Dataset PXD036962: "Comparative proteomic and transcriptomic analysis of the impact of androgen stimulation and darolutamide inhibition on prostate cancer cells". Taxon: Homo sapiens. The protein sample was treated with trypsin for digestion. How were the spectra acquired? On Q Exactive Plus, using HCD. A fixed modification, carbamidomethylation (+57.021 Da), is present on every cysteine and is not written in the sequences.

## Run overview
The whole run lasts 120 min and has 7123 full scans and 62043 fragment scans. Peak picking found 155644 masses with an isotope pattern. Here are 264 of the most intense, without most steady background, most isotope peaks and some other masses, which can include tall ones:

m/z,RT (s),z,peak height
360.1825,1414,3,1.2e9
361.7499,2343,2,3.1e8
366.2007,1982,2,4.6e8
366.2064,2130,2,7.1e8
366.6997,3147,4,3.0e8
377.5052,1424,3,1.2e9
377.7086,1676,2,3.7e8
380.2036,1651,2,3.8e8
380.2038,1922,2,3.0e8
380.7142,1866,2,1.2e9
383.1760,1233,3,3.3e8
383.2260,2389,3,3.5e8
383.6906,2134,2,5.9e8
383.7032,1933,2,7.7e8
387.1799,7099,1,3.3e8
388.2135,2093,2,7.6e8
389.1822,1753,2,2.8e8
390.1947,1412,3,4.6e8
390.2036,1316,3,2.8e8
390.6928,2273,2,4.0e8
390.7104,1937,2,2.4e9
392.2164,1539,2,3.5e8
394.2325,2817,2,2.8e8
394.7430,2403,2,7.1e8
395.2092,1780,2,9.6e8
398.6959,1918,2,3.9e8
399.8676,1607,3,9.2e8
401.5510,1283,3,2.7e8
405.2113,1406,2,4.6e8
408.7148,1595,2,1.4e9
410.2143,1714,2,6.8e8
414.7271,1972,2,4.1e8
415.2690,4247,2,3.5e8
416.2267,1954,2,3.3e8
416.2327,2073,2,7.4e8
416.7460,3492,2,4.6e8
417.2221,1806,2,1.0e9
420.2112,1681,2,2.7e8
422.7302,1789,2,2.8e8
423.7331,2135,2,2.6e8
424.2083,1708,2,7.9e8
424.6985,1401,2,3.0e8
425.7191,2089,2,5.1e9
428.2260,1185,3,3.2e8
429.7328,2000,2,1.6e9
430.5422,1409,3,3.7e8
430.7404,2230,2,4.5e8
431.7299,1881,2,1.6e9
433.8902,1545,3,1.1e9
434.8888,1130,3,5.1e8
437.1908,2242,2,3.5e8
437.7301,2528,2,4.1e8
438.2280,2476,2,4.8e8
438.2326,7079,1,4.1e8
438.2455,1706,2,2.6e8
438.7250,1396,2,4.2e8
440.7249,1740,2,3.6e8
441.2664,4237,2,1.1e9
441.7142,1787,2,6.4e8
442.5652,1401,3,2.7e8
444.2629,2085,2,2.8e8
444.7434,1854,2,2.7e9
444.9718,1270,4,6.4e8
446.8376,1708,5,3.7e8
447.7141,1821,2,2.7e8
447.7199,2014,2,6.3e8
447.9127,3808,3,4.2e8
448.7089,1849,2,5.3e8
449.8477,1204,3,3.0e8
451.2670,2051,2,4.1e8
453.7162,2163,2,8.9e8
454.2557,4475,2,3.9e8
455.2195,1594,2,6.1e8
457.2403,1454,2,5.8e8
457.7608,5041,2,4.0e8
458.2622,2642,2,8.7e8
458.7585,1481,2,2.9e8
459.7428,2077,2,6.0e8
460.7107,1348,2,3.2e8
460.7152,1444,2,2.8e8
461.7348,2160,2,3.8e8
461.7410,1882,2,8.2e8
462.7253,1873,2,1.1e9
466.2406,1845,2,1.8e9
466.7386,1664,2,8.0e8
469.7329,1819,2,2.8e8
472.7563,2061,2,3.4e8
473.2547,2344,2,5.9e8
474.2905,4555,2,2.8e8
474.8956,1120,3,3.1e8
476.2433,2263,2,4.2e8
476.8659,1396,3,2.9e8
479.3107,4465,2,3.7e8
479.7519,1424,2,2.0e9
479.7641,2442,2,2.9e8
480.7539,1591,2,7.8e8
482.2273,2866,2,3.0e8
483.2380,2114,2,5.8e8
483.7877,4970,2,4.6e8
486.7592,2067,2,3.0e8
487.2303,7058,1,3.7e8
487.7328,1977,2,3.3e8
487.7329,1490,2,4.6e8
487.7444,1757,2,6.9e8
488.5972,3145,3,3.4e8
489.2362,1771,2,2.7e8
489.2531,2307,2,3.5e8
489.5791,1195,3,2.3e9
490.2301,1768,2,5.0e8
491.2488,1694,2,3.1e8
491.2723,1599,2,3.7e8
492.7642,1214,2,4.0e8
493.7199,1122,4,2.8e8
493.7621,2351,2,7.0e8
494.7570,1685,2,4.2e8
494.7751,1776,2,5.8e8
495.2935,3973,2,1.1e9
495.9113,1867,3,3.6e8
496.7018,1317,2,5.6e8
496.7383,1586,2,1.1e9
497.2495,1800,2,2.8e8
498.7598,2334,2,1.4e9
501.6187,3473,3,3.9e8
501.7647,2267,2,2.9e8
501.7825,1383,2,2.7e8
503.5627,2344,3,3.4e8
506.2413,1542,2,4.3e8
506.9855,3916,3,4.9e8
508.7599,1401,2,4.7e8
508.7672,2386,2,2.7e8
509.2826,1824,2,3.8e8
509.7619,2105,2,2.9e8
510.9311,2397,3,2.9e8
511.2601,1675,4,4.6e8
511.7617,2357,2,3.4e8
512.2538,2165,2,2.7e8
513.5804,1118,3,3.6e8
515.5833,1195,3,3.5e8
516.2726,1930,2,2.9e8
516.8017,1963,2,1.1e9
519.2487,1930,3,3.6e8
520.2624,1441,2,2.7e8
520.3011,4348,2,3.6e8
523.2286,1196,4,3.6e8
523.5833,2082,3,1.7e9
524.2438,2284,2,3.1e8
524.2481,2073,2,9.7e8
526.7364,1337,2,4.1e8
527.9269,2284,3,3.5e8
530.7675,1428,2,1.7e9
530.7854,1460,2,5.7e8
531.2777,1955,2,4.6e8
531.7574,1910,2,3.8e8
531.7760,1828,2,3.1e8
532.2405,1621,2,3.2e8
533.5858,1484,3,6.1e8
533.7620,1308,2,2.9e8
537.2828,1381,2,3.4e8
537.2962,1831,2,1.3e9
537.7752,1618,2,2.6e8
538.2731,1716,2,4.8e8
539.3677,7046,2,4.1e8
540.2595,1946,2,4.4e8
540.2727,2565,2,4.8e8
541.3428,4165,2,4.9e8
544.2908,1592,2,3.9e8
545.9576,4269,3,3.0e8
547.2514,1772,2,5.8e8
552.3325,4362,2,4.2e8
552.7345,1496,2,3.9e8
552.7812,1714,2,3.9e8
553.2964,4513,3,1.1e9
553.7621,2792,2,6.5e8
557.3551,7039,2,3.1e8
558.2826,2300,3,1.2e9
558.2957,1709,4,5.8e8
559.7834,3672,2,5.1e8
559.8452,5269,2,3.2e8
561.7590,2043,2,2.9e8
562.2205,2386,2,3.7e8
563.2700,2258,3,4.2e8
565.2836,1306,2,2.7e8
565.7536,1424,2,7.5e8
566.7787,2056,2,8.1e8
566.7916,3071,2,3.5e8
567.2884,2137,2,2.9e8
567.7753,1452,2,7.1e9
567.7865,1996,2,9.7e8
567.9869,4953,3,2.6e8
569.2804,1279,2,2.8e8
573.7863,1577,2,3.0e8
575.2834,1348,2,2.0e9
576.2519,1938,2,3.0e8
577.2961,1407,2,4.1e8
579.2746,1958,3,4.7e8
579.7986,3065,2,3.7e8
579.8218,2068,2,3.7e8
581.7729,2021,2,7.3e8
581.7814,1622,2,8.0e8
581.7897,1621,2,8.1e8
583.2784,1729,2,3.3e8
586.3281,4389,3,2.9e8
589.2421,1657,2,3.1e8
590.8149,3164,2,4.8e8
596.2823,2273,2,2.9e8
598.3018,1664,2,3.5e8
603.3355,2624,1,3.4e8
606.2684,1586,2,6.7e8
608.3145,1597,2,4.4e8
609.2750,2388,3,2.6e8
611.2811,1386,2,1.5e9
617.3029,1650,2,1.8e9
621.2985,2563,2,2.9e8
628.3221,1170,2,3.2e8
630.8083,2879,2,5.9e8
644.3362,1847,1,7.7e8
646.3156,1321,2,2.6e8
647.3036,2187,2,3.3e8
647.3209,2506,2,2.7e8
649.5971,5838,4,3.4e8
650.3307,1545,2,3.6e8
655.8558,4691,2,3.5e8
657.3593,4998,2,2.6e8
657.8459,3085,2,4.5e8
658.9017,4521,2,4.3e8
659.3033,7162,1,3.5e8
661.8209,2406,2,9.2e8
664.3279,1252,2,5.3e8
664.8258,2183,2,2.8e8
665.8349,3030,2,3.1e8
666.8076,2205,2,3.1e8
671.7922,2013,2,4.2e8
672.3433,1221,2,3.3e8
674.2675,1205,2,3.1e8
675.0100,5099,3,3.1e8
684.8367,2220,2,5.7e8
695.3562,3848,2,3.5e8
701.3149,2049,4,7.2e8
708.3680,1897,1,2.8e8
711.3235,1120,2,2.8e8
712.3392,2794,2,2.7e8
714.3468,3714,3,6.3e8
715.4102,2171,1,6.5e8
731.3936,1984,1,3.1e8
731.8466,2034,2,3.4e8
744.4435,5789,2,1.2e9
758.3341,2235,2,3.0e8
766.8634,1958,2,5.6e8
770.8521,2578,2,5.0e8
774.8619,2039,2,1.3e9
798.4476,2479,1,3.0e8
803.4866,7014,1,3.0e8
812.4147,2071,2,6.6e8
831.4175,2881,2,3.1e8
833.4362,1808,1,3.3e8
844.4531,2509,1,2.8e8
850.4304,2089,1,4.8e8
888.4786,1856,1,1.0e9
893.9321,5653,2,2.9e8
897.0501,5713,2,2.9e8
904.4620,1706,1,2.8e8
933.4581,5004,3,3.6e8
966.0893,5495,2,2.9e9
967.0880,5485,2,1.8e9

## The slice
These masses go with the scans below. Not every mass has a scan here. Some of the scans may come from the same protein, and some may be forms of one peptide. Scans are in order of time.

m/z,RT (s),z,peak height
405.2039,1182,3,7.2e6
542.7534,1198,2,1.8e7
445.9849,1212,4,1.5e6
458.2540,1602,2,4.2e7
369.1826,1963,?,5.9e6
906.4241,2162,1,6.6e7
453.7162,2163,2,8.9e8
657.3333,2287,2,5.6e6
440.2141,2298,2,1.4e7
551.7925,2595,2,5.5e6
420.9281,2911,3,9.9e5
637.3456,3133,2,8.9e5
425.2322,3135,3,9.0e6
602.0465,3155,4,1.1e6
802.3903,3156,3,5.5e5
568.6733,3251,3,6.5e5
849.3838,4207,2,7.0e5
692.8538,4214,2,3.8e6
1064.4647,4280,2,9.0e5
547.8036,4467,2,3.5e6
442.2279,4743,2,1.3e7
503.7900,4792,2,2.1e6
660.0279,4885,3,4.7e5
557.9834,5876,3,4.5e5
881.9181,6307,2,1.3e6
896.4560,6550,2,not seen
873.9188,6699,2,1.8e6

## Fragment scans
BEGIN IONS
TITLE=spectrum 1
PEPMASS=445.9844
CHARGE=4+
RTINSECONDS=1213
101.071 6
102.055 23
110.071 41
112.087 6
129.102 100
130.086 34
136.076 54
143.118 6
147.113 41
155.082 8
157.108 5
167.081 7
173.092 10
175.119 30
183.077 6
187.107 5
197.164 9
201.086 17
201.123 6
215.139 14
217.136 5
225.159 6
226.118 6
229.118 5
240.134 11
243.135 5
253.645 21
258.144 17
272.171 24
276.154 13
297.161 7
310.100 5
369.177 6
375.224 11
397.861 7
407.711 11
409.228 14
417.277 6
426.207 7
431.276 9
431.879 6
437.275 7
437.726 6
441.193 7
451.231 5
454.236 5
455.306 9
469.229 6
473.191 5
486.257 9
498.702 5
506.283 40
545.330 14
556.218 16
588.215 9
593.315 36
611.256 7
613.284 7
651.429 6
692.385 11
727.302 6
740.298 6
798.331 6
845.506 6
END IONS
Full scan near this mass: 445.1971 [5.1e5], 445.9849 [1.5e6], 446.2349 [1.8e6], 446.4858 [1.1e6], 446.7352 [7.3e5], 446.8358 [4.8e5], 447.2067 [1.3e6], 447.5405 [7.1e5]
Peak identities:
147.113	y1
276.154	y2
375.224	y3
545.330	y5
486.257	b4
431.879	b11+++
129.102	y1-H2O
130.086	y1-NH3
258.144	y2-H2O
454.236	y8-H2O++
225.159	b2-NH3
469.229	b4-NH3
101.071	imm(Q)
102.055	imm(E)
110.071	imm(H)
Peptide matches: {"KLEDQNKENHGLVEK": "very likely"}
Protein: Unconventional myosin-Vc (MYO5C, Q9NQX4)

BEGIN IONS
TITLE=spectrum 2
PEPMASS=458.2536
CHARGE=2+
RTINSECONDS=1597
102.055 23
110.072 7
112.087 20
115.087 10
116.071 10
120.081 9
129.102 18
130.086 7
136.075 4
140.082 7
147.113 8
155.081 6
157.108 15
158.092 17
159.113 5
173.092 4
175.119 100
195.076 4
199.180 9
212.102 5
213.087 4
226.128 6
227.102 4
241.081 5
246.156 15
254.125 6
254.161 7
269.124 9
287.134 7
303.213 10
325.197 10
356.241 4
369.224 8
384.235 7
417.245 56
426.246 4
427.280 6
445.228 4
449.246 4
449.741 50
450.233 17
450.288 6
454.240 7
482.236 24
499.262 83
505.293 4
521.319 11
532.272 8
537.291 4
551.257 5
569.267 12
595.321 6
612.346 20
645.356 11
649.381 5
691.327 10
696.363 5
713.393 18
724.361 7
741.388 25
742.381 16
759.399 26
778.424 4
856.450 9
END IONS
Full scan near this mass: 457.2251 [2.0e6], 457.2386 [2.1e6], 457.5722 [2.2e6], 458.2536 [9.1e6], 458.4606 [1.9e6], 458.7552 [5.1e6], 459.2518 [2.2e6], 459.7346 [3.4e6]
Peak identities:
175.119	y1
417.245	y3
532.272	y4
645.356	y5
759.399	y6
384.235	b3
499.262	b4
612.346	b5
741.388	b6
157.108	y1-H2O
158.092	y1-NH3
287.134	y2-NH3
254.125	b2-NH3
482.236	b4-NH3
595.321	b5-NH3
724.361	b6-NH3
356.241	a3
713.393	a6
449.246	prec-H2O++
449.741	prec-NH3++
102.055	imm(E)
112.087	imm(R-NH3)
Peptide matches: {"RNLDLER": "toss-up", "RNLDIER": "toss-up"}
I/L variants: identical fragment masses.
Protein: Tubulin alpha-1A chain (TUBA1A, Q71U36) (or a close relative)

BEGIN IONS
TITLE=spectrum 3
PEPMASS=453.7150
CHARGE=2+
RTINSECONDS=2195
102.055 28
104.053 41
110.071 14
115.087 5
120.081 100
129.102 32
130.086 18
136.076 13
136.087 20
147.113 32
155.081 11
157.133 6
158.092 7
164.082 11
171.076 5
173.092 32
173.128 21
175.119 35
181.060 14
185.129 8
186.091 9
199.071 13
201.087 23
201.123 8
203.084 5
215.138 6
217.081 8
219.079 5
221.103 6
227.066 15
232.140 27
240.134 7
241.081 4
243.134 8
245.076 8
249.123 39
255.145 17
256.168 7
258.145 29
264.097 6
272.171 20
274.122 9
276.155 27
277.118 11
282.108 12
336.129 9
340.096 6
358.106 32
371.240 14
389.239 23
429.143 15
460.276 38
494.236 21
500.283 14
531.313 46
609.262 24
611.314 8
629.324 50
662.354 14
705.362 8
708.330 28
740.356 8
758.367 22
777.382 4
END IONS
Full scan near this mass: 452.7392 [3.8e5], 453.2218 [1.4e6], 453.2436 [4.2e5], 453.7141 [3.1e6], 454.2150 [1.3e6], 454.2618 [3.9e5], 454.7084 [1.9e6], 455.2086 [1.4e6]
Peak identities:
147.113	y1
276.155	y2
389.239	y3
460.276	y4
531.313	y5
662.354	y6
777.382	y7
245.076	b2
129.102	y1-H2O
130.086	y1-NH3
258.145	y2-H2O
227.066	b2-H2O
358.106	b3-H2O
429.143	b4-H2O
102.055	a1
217.081	a2
256.168	internal AAL
274.122	internal MAA
104.053	imm(M)
Peptide matches: {"EDMAALEK": "near certain"}
Protein: Tubulin alpha-1A chain (TUBA1A, Q71U36) (or a close relative)

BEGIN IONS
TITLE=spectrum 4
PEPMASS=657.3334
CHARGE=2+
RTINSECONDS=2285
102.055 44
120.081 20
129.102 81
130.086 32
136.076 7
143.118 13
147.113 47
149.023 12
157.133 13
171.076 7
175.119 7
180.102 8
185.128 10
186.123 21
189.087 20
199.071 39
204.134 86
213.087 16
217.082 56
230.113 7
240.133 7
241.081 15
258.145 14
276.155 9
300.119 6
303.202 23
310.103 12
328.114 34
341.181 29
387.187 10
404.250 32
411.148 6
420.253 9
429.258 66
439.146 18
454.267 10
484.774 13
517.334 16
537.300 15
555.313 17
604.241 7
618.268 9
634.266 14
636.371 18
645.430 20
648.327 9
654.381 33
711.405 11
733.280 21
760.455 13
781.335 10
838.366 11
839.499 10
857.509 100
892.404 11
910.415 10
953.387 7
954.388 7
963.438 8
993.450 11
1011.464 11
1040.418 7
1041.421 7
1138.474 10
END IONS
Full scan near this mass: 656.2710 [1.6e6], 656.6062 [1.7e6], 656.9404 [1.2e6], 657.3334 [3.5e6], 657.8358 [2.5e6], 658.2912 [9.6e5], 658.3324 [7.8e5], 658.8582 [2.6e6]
Peak identities:
147.113	y1
204.134	y2
303.202	y3
404.250	y4
517.334	y5
645.430	y6
760.455	y7
857.509	y8
429.258	y8++
537.300	y10++
241.081	b2
328.114	b3
910.415	b8
1011.464	b9
129.102	y1-H2O
130.086	y1-NH3
186.123	y2-H2O
839.499	y8-H2O
420.253	y8-H2O++
484.774	y9-H2O++
310.103	b3-H2O
439.146	b4-H2O
892.404	b8-H2O
993.450	b9-H2O
213.087	a2
300.119	a3
648.327	prec-H2O++
189.087	internal ES-CO
199.071	internal ES-H2O
217.082	internal ES
240.133	internal TVG-H2O
258.145	internal TVG
341.181	internal PDK
454.267	internal PDKL
555.313	internal PDKLT
654.381	internal PDKLTV
102.055	imm(E)
Peptide matches: {"(pyro)-QESEPDKLTVGK": "near certain"}
Protein: Zinc finger MYM-type protein 4 (ZMYM4, Q5VZL5)
Probable co-eluting peptide: KNDMDEPPSGDFGGDEEK (3+), giving y2 276.155, b5 604.241, y6 634.266, b6 733.280, y7 781.335, y9 953.387, y10 1040.418

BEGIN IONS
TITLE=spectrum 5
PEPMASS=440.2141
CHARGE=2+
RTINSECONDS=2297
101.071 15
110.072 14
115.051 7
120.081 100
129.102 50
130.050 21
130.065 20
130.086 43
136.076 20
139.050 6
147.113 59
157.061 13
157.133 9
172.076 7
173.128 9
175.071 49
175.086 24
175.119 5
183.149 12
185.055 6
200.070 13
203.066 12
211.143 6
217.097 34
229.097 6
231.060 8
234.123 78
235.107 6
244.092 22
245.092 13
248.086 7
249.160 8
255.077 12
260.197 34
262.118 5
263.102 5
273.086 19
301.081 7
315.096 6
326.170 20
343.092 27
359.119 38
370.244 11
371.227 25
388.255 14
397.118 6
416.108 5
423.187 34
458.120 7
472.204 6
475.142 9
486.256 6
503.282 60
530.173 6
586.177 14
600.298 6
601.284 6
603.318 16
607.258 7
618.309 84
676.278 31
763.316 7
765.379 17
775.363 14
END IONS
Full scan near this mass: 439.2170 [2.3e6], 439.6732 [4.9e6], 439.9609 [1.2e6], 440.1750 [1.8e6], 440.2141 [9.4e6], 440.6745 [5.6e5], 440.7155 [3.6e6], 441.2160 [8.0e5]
Peak identities:
147.113	y1
260.197	y2
388.255	y3
503.282	y4
618.309	y5
765.379	y6
262.118	b2
129.102	y1-H2O
130.086	y1-NH3
370.244	y3-H2O
371.227	y3-NH3
486.256	y4-NH3
600.298	y5-H2O
601.284	y5-NH3
245.092	b2-NH3
475.142	b4-NH3
234.123	a2
203.066	internal DD-CO
231.060	internal DD
235.107	internal FD-CO
244.092	internal DQ
263.102	internal FD
359.119	internal DDQ
472.204	internal DDQL
101.071	imm(Q)
120.081	imm(F)
Peptide matches: {"NFDDQLK": "near certain"}
Protein: Rho GTPase-activating protein 35 (ARHGAP35, Q9NRY4)

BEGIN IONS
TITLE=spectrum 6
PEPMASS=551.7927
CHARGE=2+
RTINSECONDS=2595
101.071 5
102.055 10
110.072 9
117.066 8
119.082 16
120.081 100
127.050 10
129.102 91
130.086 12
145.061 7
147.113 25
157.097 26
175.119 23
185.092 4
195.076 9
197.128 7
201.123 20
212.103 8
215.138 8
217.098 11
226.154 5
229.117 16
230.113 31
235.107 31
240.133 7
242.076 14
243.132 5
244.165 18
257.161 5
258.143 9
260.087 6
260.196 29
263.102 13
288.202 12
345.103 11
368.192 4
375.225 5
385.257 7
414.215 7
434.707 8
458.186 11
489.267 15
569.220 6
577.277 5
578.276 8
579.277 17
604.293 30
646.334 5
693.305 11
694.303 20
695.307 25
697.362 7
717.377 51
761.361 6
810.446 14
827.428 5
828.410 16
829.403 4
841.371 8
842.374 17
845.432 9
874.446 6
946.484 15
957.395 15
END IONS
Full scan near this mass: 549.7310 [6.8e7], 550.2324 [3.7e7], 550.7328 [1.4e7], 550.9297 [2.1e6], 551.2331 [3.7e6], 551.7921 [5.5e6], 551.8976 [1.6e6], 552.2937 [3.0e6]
Peak identities:
147.113	y1
260.196	y2
375.225	y3
489.267	y4
604.293	y5
717.377	y6
845.432	y7
946.484	y8
157.097	b2
258.143	b3
130.086	y1-NH3
827.428	y7-H2O
828.410	y7-NH3
414.215	y7-H2O++
240.133	b3-H2O
368.192	b4-H2O
129.102	a2
345.103	internal DND
458.186	internal IDND
101.071	imm(Q)
Peptide matches: {"GVTQIDNDLK": "near certain"}
Protein: V-type proton ATPase subunit C 1 (ATP6V1C1, P21283)

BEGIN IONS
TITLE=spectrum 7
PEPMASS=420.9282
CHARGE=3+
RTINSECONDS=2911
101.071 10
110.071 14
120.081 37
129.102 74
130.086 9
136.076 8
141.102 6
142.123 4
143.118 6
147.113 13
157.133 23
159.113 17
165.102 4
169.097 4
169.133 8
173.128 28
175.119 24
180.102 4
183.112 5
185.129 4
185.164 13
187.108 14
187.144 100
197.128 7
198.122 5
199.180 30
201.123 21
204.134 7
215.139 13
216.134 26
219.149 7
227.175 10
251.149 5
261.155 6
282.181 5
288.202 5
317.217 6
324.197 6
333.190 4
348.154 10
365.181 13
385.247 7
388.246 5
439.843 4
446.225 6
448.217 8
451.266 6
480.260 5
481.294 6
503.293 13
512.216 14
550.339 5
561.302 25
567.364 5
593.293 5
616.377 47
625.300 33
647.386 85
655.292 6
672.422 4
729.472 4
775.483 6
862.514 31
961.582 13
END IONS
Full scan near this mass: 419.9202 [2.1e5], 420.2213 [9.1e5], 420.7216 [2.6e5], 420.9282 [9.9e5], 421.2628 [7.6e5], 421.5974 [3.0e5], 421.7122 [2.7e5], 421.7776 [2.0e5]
Peak identities:
175.119	y1
451.266	y3
550.339	y4
647.386	y5
324.197	y5++
775.483	y6
388.246	y6++
862.514	y7
961.582	y8
481.294	y8++
187.108	b2
169.097	b2-H2O
282.181	b3-H2O
159.113	a2
136.076	imm(Y)
Peptide matches: {"VSIVSKPVLYR": "near certain"}
Protein: Rho GTPase-activating protein 35 (ARHGAP35, Q9NRY4)

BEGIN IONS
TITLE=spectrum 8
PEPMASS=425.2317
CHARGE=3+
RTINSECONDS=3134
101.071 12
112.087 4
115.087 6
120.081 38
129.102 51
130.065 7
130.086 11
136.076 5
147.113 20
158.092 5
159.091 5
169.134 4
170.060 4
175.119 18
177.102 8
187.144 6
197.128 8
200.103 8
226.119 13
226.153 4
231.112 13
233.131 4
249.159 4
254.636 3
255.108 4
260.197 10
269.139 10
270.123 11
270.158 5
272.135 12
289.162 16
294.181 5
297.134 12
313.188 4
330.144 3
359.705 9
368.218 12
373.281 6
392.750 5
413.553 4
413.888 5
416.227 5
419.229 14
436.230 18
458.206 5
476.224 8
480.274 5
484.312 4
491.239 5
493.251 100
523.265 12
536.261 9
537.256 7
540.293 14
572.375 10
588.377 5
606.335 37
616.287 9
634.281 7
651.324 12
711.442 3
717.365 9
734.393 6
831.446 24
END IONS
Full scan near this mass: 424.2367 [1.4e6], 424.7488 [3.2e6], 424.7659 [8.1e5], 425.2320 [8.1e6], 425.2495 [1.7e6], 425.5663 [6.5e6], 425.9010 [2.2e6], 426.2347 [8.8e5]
Peak identities:
175.119	y1
289.162	y2
436.230	y3
493.251	y4
606.335	y5
734.393	y6
831.446	y7
416.227	y7++
480.274	y8++
540.293	b4
158.092	y1-NH3
272.135	y2-NH3
476.224	y4-NH3
717.365	y6-NH3
297.134	b2-H2O
523.265	b4-NH3
651.324	b5-NH3
101.071	a1
419.229	prec-H2O+++
226.119	internal PQ
226.153	internal KP
112.087	imm(R-NH3)
120.081	imm(F)
159.091	imm(W)
Peptide matches: {"QWKPQLGFNR": "near certain"}
Protein: 5'-3' exoribonuclease 2 (XRN2, Q9H0D6)

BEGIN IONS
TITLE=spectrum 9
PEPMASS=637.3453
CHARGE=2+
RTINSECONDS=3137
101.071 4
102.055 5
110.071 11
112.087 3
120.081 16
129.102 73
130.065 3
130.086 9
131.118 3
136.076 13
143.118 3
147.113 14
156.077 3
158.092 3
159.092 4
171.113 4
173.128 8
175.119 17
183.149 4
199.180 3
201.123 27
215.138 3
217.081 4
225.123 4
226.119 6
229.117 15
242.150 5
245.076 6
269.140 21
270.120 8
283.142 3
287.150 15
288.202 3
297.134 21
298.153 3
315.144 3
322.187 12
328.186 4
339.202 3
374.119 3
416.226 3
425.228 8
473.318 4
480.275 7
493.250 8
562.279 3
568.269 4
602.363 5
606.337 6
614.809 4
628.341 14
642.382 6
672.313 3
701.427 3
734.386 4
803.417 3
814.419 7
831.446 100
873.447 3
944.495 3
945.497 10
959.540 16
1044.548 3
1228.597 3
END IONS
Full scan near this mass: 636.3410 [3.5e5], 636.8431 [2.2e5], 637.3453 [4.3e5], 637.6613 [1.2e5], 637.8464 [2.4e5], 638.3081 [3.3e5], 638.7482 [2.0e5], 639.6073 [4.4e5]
The same neutral mass as scan 8, in a different charge state and at about the same time. The peaks in common include scan 8's y1, y4, y5, y6, y7, y7++ and y8++.
Peak identities:
175.119	y1
493.250	y4
606.337	y5
734.386	y6
831.446	y7
416.226	y7++
959.540	y8
480.275	y8++
315.144	b2
158.092	y1-NH3
814.419	y7-NH3
297.134	b2-H2O
425.228	b3-H2O
101.071	a1
287.150	a2
628.341	prec-H2O++
143.118	internal LG-CO
171.113	internal LG
226.119	internal PQ
242.150	internal QL
339.202	internal PQL
112.087	imm(R-NH3)
120.081	imm(F)
159.092	imm(W)
Peptide matches: {"QWKPQLGFNR": "near certain"}
Protein: 5'-3' exoribonuclease 2 (XRN2, Q9H0D6)

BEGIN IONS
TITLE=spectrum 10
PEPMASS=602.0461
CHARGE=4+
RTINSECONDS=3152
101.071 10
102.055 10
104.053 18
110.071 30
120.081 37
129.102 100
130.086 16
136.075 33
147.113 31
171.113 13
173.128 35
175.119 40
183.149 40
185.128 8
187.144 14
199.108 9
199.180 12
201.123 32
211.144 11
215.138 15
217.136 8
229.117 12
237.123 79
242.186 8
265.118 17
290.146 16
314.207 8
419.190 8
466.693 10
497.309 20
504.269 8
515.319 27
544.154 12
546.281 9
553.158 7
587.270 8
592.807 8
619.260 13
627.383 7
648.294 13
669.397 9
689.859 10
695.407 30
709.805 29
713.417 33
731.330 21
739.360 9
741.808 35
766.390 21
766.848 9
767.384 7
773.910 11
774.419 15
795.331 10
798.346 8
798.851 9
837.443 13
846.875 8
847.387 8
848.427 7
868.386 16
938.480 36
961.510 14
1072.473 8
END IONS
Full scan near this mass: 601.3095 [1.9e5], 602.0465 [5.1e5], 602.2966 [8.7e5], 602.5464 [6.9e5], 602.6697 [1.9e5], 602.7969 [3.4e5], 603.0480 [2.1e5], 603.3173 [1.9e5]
Peak identities:
175.119	y1
290.146	y2
419.190	y3
648.294	y5
795.331	y6
466.693	y7++
619.260	y10++
741.808	y13++
798.346	y14++
846.875	y15++
242.186	b2
515.319	b5
713.417	b7
731.330	y6-CH4SO
868.386	y7-CH4SO
1072.473	y9-CH4SO
587.270	y10-CH4SO++
709.805	y13-CH4SO++
497.309	b5-H2O
695.407	b7-H2O
101.071	imm(Q)
102.055	imm(E)
104.053	imm(M)
110.071	imm(H)
120.081	imm(F)
798.851	y14++ isotope
Peptide matches: {"KLTATPTPLGGMTGFHM(ox)QTEDR": "near certain"}
Protein: Splicing factor 3B subunit 1 (SF3B1, O75533)

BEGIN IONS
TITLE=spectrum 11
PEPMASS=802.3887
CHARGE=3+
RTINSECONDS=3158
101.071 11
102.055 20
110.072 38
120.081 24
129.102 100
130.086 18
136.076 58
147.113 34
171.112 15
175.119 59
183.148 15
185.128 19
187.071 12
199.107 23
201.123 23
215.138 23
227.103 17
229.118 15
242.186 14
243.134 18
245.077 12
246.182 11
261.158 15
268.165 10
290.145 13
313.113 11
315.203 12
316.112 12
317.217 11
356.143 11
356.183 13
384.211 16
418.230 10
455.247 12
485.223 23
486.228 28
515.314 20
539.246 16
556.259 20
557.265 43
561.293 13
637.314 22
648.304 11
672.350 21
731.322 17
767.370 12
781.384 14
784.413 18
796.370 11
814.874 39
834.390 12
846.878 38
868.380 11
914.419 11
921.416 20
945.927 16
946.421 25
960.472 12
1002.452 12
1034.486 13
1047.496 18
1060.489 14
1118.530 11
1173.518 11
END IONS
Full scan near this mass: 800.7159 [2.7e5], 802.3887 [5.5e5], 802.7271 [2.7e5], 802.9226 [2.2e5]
Same neutral mass as scan 10, at another charge and at about the same time. The peaks in common include that scan's b2, b5, y1, y2 and y15++.
Peak identities:
175.119	y1
290.145	y2
846.878	y15++
945.927	y17++
242.186	b2
515.314	b5
814.874	y15-CH4SO++
101.071	imm(Q)
102.055	imm(E)
110.072	imm(H)
120.081	imm(F)
946.421	y17++ isotope
Peptide matches: {"KLTATPTPLGGMTGFHM(ox)QTEDR": "toss-up", "KLTATPTPLGGM(ox)TGFHMQTEDR": "long shot"}
The peaks do not settle the modification site.
Protein: Splicing factor 3B subunit 1 (SF3B1, O75533)

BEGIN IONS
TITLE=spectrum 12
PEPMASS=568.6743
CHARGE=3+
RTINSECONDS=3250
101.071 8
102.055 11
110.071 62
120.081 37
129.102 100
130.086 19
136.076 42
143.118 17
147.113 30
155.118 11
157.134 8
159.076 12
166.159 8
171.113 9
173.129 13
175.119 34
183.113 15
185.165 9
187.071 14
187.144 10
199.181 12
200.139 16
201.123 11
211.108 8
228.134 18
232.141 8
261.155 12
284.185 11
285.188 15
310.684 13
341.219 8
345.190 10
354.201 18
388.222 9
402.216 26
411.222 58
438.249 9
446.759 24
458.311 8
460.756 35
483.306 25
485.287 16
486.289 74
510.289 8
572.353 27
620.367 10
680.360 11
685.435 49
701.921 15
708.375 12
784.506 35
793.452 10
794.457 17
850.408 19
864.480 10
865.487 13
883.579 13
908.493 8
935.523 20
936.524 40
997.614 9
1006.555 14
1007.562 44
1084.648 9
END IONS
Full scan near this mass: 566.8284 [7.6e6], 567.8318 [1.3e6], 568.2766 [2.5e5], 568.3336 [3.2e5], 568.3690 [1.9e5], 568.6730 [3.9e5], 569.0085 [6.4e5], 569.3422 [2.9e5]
Peak identities:
175.119	y1
232.141	y2
458.311	y4
572.353	y5
685.435	y6
784.506	y7
883.579	y8
997.614	y9
1084.648	y10
483.306	b4
620.367	b5
310.684	b5++
354.201	b6++
411.222	b7++
460.756	b8++
510.289	b9++
120.081	b2-NH3++
402.216	b7-H2O++
341.219	internal INL
101.071	imm(Q)
110.071	imm(H)
Peptide matches: {"RVVQHSNVVINLIGR": "near certain"}
Protein: NADH dehydrogenase [ubiquinone] 1 alpha subcomplex subunit 9, mitochondrial (NDUFA9, Q16795)

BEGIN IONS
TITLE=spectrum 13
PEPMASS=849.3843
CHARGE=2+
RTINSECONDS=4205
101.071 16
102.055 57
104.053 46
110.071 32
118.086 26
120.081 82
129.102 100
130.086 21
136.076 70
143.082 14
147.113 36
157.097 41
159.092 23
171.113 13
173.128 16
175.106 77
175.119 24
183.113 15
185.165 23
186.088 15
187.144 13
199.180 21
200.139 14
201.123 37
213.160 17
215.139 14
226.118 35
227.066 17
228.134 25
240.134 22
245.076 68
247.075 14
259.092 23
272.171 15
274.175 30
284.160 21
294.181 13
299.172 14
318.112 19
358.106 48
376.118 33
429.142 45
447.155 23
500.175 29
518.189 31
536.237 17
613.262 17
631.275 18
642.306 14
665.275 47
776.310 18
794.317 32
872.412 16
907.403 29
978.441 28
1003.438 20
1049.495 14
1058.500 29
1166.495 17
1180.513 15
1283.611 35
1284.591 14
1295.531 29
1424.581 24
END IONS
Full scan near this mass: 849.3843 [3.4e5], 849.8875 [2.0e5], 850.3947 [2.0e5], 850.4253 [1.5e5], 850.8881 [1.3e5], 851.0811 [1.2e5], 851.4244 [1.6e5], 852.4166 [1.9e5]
Peak identities:
118.086	y1
175.106	y2
274.175	y3
245.076	b2
376.118	b3
447.155	b4
518.189	b5
631.275	b6
1003.438	b9
1166.495	b10
1295.531	b11
1424.581	b12
157.097	y2-H2O
1049.495	y9-H2O
227.066	b2-H2O
358.106	b3-H2O
429.142	b4-H2O
500.175	b5-H2O
613.262	b6-H2O
102.055	a1
143.082	internal AA
247.075	internal DM
259.092	internal EE
318.112	internal DMA
536.237	internal EKDY
104.053	imm(M)
136.076	imm(Y)
Peptide matches: {"EDMAALEKDYEEVGV": "near certain"}
Protein: Tubulin alpha-1A chain (TUBA1A, Q71U36) (or a close relative)

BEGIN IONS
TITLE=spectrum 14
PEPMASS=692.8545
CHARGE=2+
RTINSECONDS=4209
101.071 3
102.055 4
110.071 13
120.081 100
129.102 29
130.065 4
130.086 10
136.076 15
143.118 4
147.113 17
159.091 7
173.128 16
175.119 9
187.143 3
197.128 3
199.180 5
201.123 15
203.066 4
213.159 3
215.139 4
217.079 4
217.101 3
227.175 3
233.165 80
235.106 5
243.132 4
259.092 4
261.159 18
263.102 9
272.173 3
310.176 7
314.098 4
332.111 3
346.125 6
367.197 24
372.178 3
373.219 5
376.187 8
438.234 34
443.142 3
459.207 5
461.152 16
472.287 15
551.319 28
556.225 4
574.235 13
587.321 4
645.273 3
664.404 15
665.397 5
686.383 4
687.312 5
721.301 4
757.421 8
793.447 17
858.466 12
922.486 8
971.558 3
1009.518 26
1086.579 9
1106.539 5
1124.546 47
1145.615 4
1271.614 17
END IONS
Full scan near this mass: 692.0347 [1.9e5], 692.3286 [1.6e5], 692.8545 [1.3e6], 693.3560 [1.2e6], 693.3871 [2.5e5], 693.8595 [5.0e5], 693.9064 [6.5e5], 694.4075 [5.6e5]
Peak identities:
147.113	y1
310.176	y2
367.197	y3
438.234	y4
551.319	y5
664.404	y6
793.447	y7
922.486	y8
1009.518	y9
1124.546	y10
1271.614	y11
261.159	b2
376.187	b3
721.301	b6
129.102	y1-H2O
130.086	y1-NH3
1106.539	y10-H2O
233.165	a2
199.180	internal IL-CO
203.066	internal DS
215.139	internal EI-CO
227.175	internal IL
235.106	internal FD-CO
243.132	internal EI
259.092	internal EE
263.102	internal FD
314.098	internal DSE-H2O
332.111	internal DSE
346.125	internal SEE
372.178	internal EEI
459.207	internal SEEI
461.152	internal DSEE
102.055	imm(E)
120.081	imm(F)
136.076	imm(Y)
Peptide matches: {"IFDSEEILAGYK": "near certain"}
Protein: Asparagine--tRNA ligase, cytoplasmic (NARS1, O43776)

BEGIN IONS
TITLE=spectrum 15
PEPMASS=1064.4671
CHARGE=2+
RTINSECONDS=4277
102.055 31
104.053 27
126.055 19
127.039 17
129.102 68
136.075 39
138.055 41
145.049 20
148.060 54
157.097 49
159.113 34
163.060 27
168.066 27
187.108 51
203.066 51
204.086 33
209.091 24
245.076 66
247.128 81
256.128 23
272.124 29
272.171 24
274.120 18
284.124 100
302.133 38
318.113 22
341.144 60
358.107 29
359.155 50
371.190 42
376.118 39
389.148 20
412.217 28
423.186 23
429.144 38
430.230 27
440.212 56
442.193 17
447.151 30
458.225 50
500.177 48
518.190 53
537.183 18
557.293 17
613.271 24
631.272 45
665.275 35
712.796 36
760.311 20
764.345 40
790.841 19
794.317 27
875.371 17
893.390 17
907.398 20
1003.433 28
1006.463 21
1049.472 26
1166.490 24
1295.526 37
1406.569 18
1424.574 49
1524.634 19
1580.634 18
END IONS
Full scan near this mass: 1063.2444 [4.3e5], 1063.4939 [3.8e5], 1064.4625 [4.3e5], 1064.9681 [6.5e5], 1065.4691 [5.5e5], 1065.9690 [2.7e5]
Relative to scan 13, the neutral mass is about 430.17 Da heavier. Recurring here: scan 13's b3, b4, b5, b6, b9, b10, b11 and b12.
Peak identities:
148.060	y1
247.128	y2
245.076	b2
376.118	b3
447.151	b4
518.190	b5
631.272	b6
760.311	b7
1003.433	b9
1166.490	b10
1295.526	b11
1424.574	b12
712.796	b12++
790.841	b14++
358.107	b3-H2O
429.144	b4-H2O
500.177	b5-H2O
613.271	b6-H2O
1406.569	b12-H2O
102.055	a1
272.124	internal GVD
274.120	internal MAA
284.124	internal VDS-H2O
302.133	internal VDS
318.113	internal DMA
359.155	internal GVDS
371.190	internal VGVD
389.148	internal DMAA
537.183	internal DYEE
104.053	imm(M)
136.075	imm(Y)
Peptide matches: {"EDMAALEKDYEEVGVDSVE": "near certain"}
Protein: Tubulin alpha-1A chain (TUBA1A, Q71U36) (or a close relative)

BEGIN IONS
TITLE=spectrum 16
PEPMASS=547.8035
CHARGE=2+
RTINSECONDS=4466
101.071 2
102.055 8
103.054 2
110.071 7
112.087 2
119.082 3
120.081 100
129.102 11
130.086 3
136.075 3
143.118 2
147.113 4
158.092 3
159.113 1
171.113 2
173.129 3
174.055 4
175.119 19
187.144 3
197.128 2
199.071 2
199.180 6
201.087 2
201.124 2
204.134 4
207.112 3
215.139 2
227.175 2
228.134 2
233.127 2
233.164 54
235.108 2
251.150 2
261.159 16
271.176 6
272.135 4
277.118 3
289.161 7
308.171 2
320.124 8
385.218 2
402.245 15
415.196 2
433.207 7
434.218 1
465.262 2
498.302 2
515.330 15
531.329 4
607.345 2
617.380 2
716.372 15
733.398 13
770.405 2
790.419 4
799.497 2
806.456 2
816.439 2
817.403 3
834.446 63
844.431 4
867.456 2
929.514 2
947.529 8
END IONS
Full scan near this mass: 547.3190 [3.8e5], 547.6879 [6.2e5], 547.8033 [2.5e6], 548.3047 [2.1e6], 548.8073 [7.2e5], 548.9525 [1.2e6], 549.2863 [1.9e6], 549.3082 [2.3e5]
Peak identities:
175.119	y1
289.161	y2
402.245	y3
515.330	y4
733.398	y5
834.446	y6
947.529	y7
261.159	b2
158.092	y1-NH3
272.135	y2-NH3
385.218	y3-NH3
498.302	y4-NH3
716.372	y5-NH3
816.439	y6-H2O
929.514	y7-H2O
465.262	y7-H2O++
233.164	a2
187.144	internal LT-CO
197.128	internal LT-H2O
199.180	internal IL-CO
215.139	internal LT
227.175	internal IL
228.134	internal LN
320.124	internal TW(diox)
415.196	internal LTW(diox)-H2O
433.207	internal LTW(diox)
112.087	imm(R-NH3)
120.081	imm(F)
Peptide matches: {"FLTW(diox)ILNR": "very likely"}
Protein: Asparagine--tRNA ligase, cytoplasmic (NARS1, O43776)

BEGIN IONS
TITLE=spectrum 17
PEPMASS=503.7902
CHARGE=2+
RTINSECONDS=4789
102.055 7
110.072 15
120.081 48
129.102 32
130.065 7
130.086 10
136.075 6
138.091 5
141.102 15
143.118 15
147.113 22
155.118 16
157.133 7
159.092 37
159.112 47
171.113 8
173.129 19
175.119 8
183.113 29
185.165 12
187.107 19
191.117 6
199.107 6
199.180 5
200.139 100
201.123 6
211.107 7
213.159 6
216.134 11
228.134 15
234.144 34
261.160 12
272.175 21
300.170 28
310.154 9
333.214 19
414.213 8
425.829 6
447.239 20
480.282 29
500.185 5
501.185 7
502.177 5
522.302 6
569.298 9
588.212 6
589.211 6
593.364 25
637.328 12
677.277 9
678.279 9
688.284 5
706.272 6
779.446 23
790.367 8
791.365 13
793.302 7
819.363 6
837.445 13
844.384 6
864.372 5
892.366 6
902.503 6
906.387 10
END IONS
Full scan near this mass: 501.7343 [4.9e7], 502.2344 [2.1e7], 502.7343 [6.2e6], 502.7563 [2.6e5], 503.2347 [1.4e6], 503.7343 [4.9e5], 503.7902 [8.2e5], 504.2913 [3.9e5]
Peak identities:
147.113	y1
234.144	y2
333.214	y3
480.282	y4
593.364	y5
779.446	y6
228.134	b2
414.213	b3
129.102	y1-H2O
130.086	y1-NH3
216.134	y2-H2O
211.107	b2-NH3
200.139	a2
159.112	internal VS-CO
187.107	internal VS
261.160	internal IF
272.175	internal LW-CO
300.170	internal LW
447.239	internal WIF
120.081	imm(F)
159.092	imm(W)
Peptide matches: {"NLWIFVSK": "near certain"}
Protein: Chromodomain-helicase-DNA-binding protein 2 (CHD2, O14647) (or a close relative)

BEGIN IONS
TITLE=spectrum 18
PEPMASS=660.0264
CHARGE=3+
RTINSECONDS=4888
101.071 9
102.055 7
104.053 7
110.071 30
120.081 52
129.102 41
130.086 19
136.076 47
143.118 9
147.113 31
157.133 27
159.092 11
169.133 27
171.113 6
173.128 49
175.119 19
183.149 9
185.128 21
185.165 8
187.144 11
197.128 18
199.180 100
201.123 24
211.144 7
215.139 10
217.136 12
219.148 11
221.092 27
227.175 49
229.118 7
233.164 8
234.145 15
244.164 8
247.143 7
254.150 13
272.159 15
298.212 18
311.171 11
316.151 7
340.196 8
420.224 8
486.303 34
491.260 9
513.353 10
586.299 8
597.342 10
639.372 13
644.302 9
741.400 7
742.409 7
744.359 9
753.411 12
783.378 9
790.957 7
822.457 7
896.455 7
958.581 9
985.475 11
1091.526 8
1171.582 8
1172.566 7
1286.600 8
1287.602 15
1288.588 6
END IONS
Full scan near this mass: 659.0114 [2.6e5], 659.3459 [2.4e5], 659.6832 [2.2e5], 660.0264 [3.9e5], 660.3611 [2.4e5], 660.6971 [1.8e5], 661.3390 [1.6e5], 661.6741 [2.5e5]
Peak identities:
147.113	y1
486.303	y4
822.457	y14++
221.092	b2
129.102	y1-H2O
130.086	y1-NH3
597.342	y5-NH3
311.171	internal PVN
340.196	internal PNK
586.299	internal PVNFQ
101.071	imm(Q)
104.053	imm(M)
120.081	imm(F)
136.076	imm(Y)
Peptide matches: {"YGLPVNFQAM(ox)LLQPNKK selected as M+1": "long shot"}
Protein: V-type proton ATPase subunit C 1 (ATP6V1C1, P21283), if the peptide is right

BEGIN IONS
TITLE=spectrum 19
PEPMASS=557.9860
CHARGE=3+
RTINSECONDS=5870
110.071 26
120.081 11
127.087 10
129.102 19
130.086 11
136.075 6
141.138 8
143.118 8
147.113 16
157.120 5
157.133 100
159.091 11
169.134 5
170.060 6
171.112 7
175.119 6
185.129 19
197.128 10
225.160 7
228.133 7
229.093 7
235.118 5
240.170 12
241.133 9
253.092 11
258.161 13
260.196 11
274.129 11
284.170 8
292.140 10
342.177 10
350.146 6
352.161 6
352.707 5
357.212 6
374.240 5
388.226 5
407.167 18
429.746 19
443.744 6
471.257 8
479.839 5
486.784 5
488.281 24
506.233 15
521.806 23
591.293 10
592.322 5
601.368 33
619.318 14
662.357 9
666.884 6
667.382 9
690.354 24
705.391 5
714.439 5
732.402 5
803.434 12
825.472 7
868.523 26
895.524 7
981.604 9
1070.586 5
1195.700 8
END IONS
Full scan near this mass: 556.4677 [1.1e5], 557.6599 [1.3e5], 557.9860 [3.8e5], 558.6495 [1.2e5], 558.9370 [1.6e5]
Peak identities: no assignments
Peptide matches: no reliable match

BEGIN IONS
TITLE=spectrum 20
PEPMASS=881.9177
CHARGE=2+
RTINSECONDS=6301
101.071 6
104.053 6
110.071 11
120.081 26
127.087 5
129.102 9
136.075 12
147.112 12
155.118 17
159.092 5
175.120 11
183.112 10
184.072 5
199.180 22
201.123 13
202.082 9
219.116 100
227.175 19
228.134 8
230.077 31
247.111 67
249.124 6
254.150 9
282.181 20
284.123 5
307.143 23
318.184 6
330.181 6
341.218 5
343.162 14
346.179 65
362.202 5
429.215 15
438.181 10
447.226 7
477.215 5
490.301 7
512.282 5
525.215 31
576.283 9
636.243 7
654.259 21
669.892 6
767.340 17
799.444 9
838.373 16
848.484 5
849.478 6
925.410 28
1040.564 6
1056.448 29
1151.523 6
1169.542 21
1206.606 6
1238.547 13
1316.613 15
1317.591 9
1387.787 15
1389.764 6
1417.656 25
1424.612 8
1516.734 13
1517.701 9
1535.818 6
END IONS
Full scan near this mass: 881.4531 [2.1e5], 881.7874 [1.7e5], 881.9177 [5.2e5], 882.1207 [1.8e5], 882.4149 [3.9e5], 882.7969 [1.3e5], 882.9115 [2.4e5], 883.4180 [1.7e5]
Peak identities:
147.112	y1
307.143	y2
438.181	y3
525.215	y4
654.259	y5
767.340	y6
838.373	y7
925.410	y8
1056.448	y9
1169.542	y10
1316.613	y11
1417.656	y12
247.111	b2
346.179	b3
447.226	b4
129.102	y1-H2O
636.243	y5-H2O
1151.523	y10-H2O
183.112	b2-CH4SO
282.181	b3-CH4SO
429.215	b4-H2O
576.283	b5-H2O
219.116	a2
318.184	a3
201.123	internal VT
249.124	internal TF
104.053	imm(M)
120.081	imm(F)
Peptide matches: {"M(ox)VVTFLMSALESMCK": "near certain"}
Protein: General transcription factor II-I (GTF2I, P78347)

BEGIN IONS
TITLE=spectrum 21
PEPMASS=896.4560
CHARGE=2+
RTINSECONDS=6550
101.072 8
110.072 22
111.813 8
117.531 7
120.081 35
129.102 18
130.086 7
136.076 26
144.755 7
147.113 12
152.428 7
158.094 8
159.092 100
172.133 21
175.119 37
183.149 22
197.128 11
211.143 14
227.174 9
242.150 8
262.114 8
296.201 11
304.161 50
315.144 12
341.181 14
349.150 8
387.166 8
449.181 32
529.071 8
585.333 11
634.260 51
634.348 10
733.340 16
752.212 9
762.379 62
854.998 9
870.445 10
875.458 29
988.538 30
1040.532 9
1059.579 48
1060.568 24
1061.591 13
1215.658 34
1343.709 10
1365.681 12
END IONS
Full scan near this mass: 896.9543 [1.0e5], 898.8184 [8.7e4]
Peak identities:
175.119	y1
304.161	y2
762.379	y6
875.458	y7
988.538	y8
1059.579	y9
1215.658	y11
1343.709	y12
449.181	b3
634.260	b5
733.340	b6
158.094	y1-NH3
183.149	internal LP-CO
211.143	internal LP
227.174	internal LL
315.144	internal WQ
101.072	imm(Q)
120.081	imm(F)
136.076	imm(Y)
159.092	imm(W)
Peptide matches: {"(fo)-YAWQGVALLPFVDER": "very likely"}
Protein: 5'-3' exoribonuclease 2 (XRN2, Q9H0D6)

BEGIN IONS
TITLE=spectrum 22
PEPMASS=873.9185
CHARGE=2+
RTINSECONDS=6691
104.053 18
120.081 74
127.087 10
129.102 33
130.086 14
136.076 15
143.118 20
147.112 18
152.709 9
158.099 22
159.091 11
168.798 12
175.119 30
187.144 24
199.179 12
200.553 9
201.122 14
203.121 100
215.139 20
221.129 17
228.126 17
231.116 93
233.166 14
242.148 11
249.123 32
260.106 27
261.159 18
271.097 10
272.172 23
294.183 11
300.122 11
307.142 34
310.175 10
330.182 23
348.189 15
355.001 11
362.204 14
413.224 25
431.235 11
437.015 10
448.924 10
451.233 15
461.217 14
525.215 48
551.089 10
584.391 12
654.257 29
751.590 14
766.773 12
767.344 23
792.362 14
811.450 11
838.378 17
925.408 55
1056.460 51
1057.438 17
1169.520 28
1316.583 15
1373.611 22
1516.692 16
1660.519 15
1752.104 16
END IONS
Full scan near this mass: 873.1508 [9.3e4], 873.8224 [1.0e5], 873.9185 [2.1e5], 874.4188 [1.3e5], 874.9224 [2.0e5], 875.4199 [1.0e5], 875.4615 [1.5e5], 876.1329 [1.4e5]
Relative to scan 20, this peptide measures about 16.00 Da lighter. The peaks in common include scan 20's y2, y4, y5, y6, y7, y8, y9 and y10. Moved by the same mass: scan 20's b2 to 231.116, b3 to 330.182, b4 to 431.235.
Peak identities:
147.112	y1
307.142	y2
525.215	y4
654.257	y5
767.344	y6
838.378	y7
925.408	y8
1056.460	y9
1169.520	y10
1316.583	y11
231.116	b2
330.182	b3
431.235	b4
129.102	y1-H2O
130.086	y1-NH3
413.224	b4-H2O
203.121	a2
201.122	internal VT
221.129	internal TF-CO
233.166	internal FL-CO
249.123	internal TF
261.159	internal FL
348.189	internal VTF
362.204	internal TFL
104.053	imm(M)
120.081	imm(F)
Peptide matches: {"MVVTFLMSALESMCK": "near certain"}
Protein: General transcription factor II-I (GTF2I, P78347)

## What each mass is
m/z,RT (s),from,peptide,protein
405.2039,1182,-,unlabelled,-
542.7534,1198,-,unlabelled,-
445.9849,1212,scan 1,KLEDQNKENHGLVEK,MYO5C
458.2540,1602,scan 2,RNLDLER (I or L uncertain),TUBA1A (or a close relative)
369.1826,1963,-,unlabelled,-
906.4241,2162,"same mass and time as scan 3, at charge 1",EDMAALEK,TUBA1A (or a close relative)
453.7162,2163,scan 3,EDMAALEK,TUBA1A (or a close relative)
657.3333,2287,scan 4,(pyro)-QESEPDKLTVGK,ZMYM4
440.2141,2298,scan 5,NFDDQLK,ARHGAP35
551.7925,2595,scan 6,GVTQIDNDLK,ATP6V1C1
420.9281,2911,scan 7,VSIVSKPVLYR,ARHGAP35
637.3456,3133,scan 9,QWKPQLGFNR,XRN2
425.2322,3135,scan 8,QWKPQLGFNR,XRN2
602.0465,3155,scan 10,KLTATPTPLGGMTGFHM(ox)QTEDR,SF3B1
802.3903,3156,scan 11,KLTATPTPLGGMTGFHM(ox)QTEDR (site uncertain),SF3B1
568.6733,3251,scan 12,RVVQHSNVVINLIGR,NDUFA9
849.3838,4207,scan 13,EDMAALEKDYEEVGV,TUBA1A (or a close relative)
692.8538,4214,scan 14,IFDSEEILAGYK,NARS1
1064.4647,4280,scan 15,EDMAALEKDYEEVGVDSVE,TUBA1A (or a close relative)
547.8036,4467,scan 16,FLTW(diox)ILNR,NARS1
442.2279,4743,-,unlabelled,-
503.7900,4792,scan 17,NLWIFVSK,CHD2 (or a close relative)
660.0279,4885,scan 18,YGLPVNFQAM(ox)LLQPNKK selected as M+1 (only a guess),"ATP6V1C1, if the peptide is right"
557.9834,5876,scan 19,unlabelled,-
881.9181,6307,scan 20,M(ox)VVTFLMSALESMCK,GTF2I
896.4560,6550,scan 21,(fo)-YAWQGVALLPFVDER,XRN2
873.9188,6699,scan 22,MVVTFLMSALESMCK,GTF2I

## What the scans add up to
- Scans 2, 3, 13 and 15: 4 peptides of Tubulin alpha-1A chain (TUBA1A, Q71U36). These scans cover residues 215-221 and 423-441 of its 451 residues. Each could also come from a close relative.
- Scans 5 and 7: 2 peptides of Rho GTPase-activating protein 35 (ARHGAP35, Q9NRY4). These scans cover residues 173-179 and 1149-1159 of its 1499 residues.
- Scans 8, 9 and 21: 2 peptides of 5'-3' exoribonuclease 2 (XRN2, Q9H0D6). These scans cover residues 642-656 and 794-803 of its 950 residues.
- Scans 14 and 16: 2 peptides of Asparagine--tRNA ligase, cytoplasmic (NARS1, O43776). These scans cover residues 479-490 and 523-530 of its 548 residues.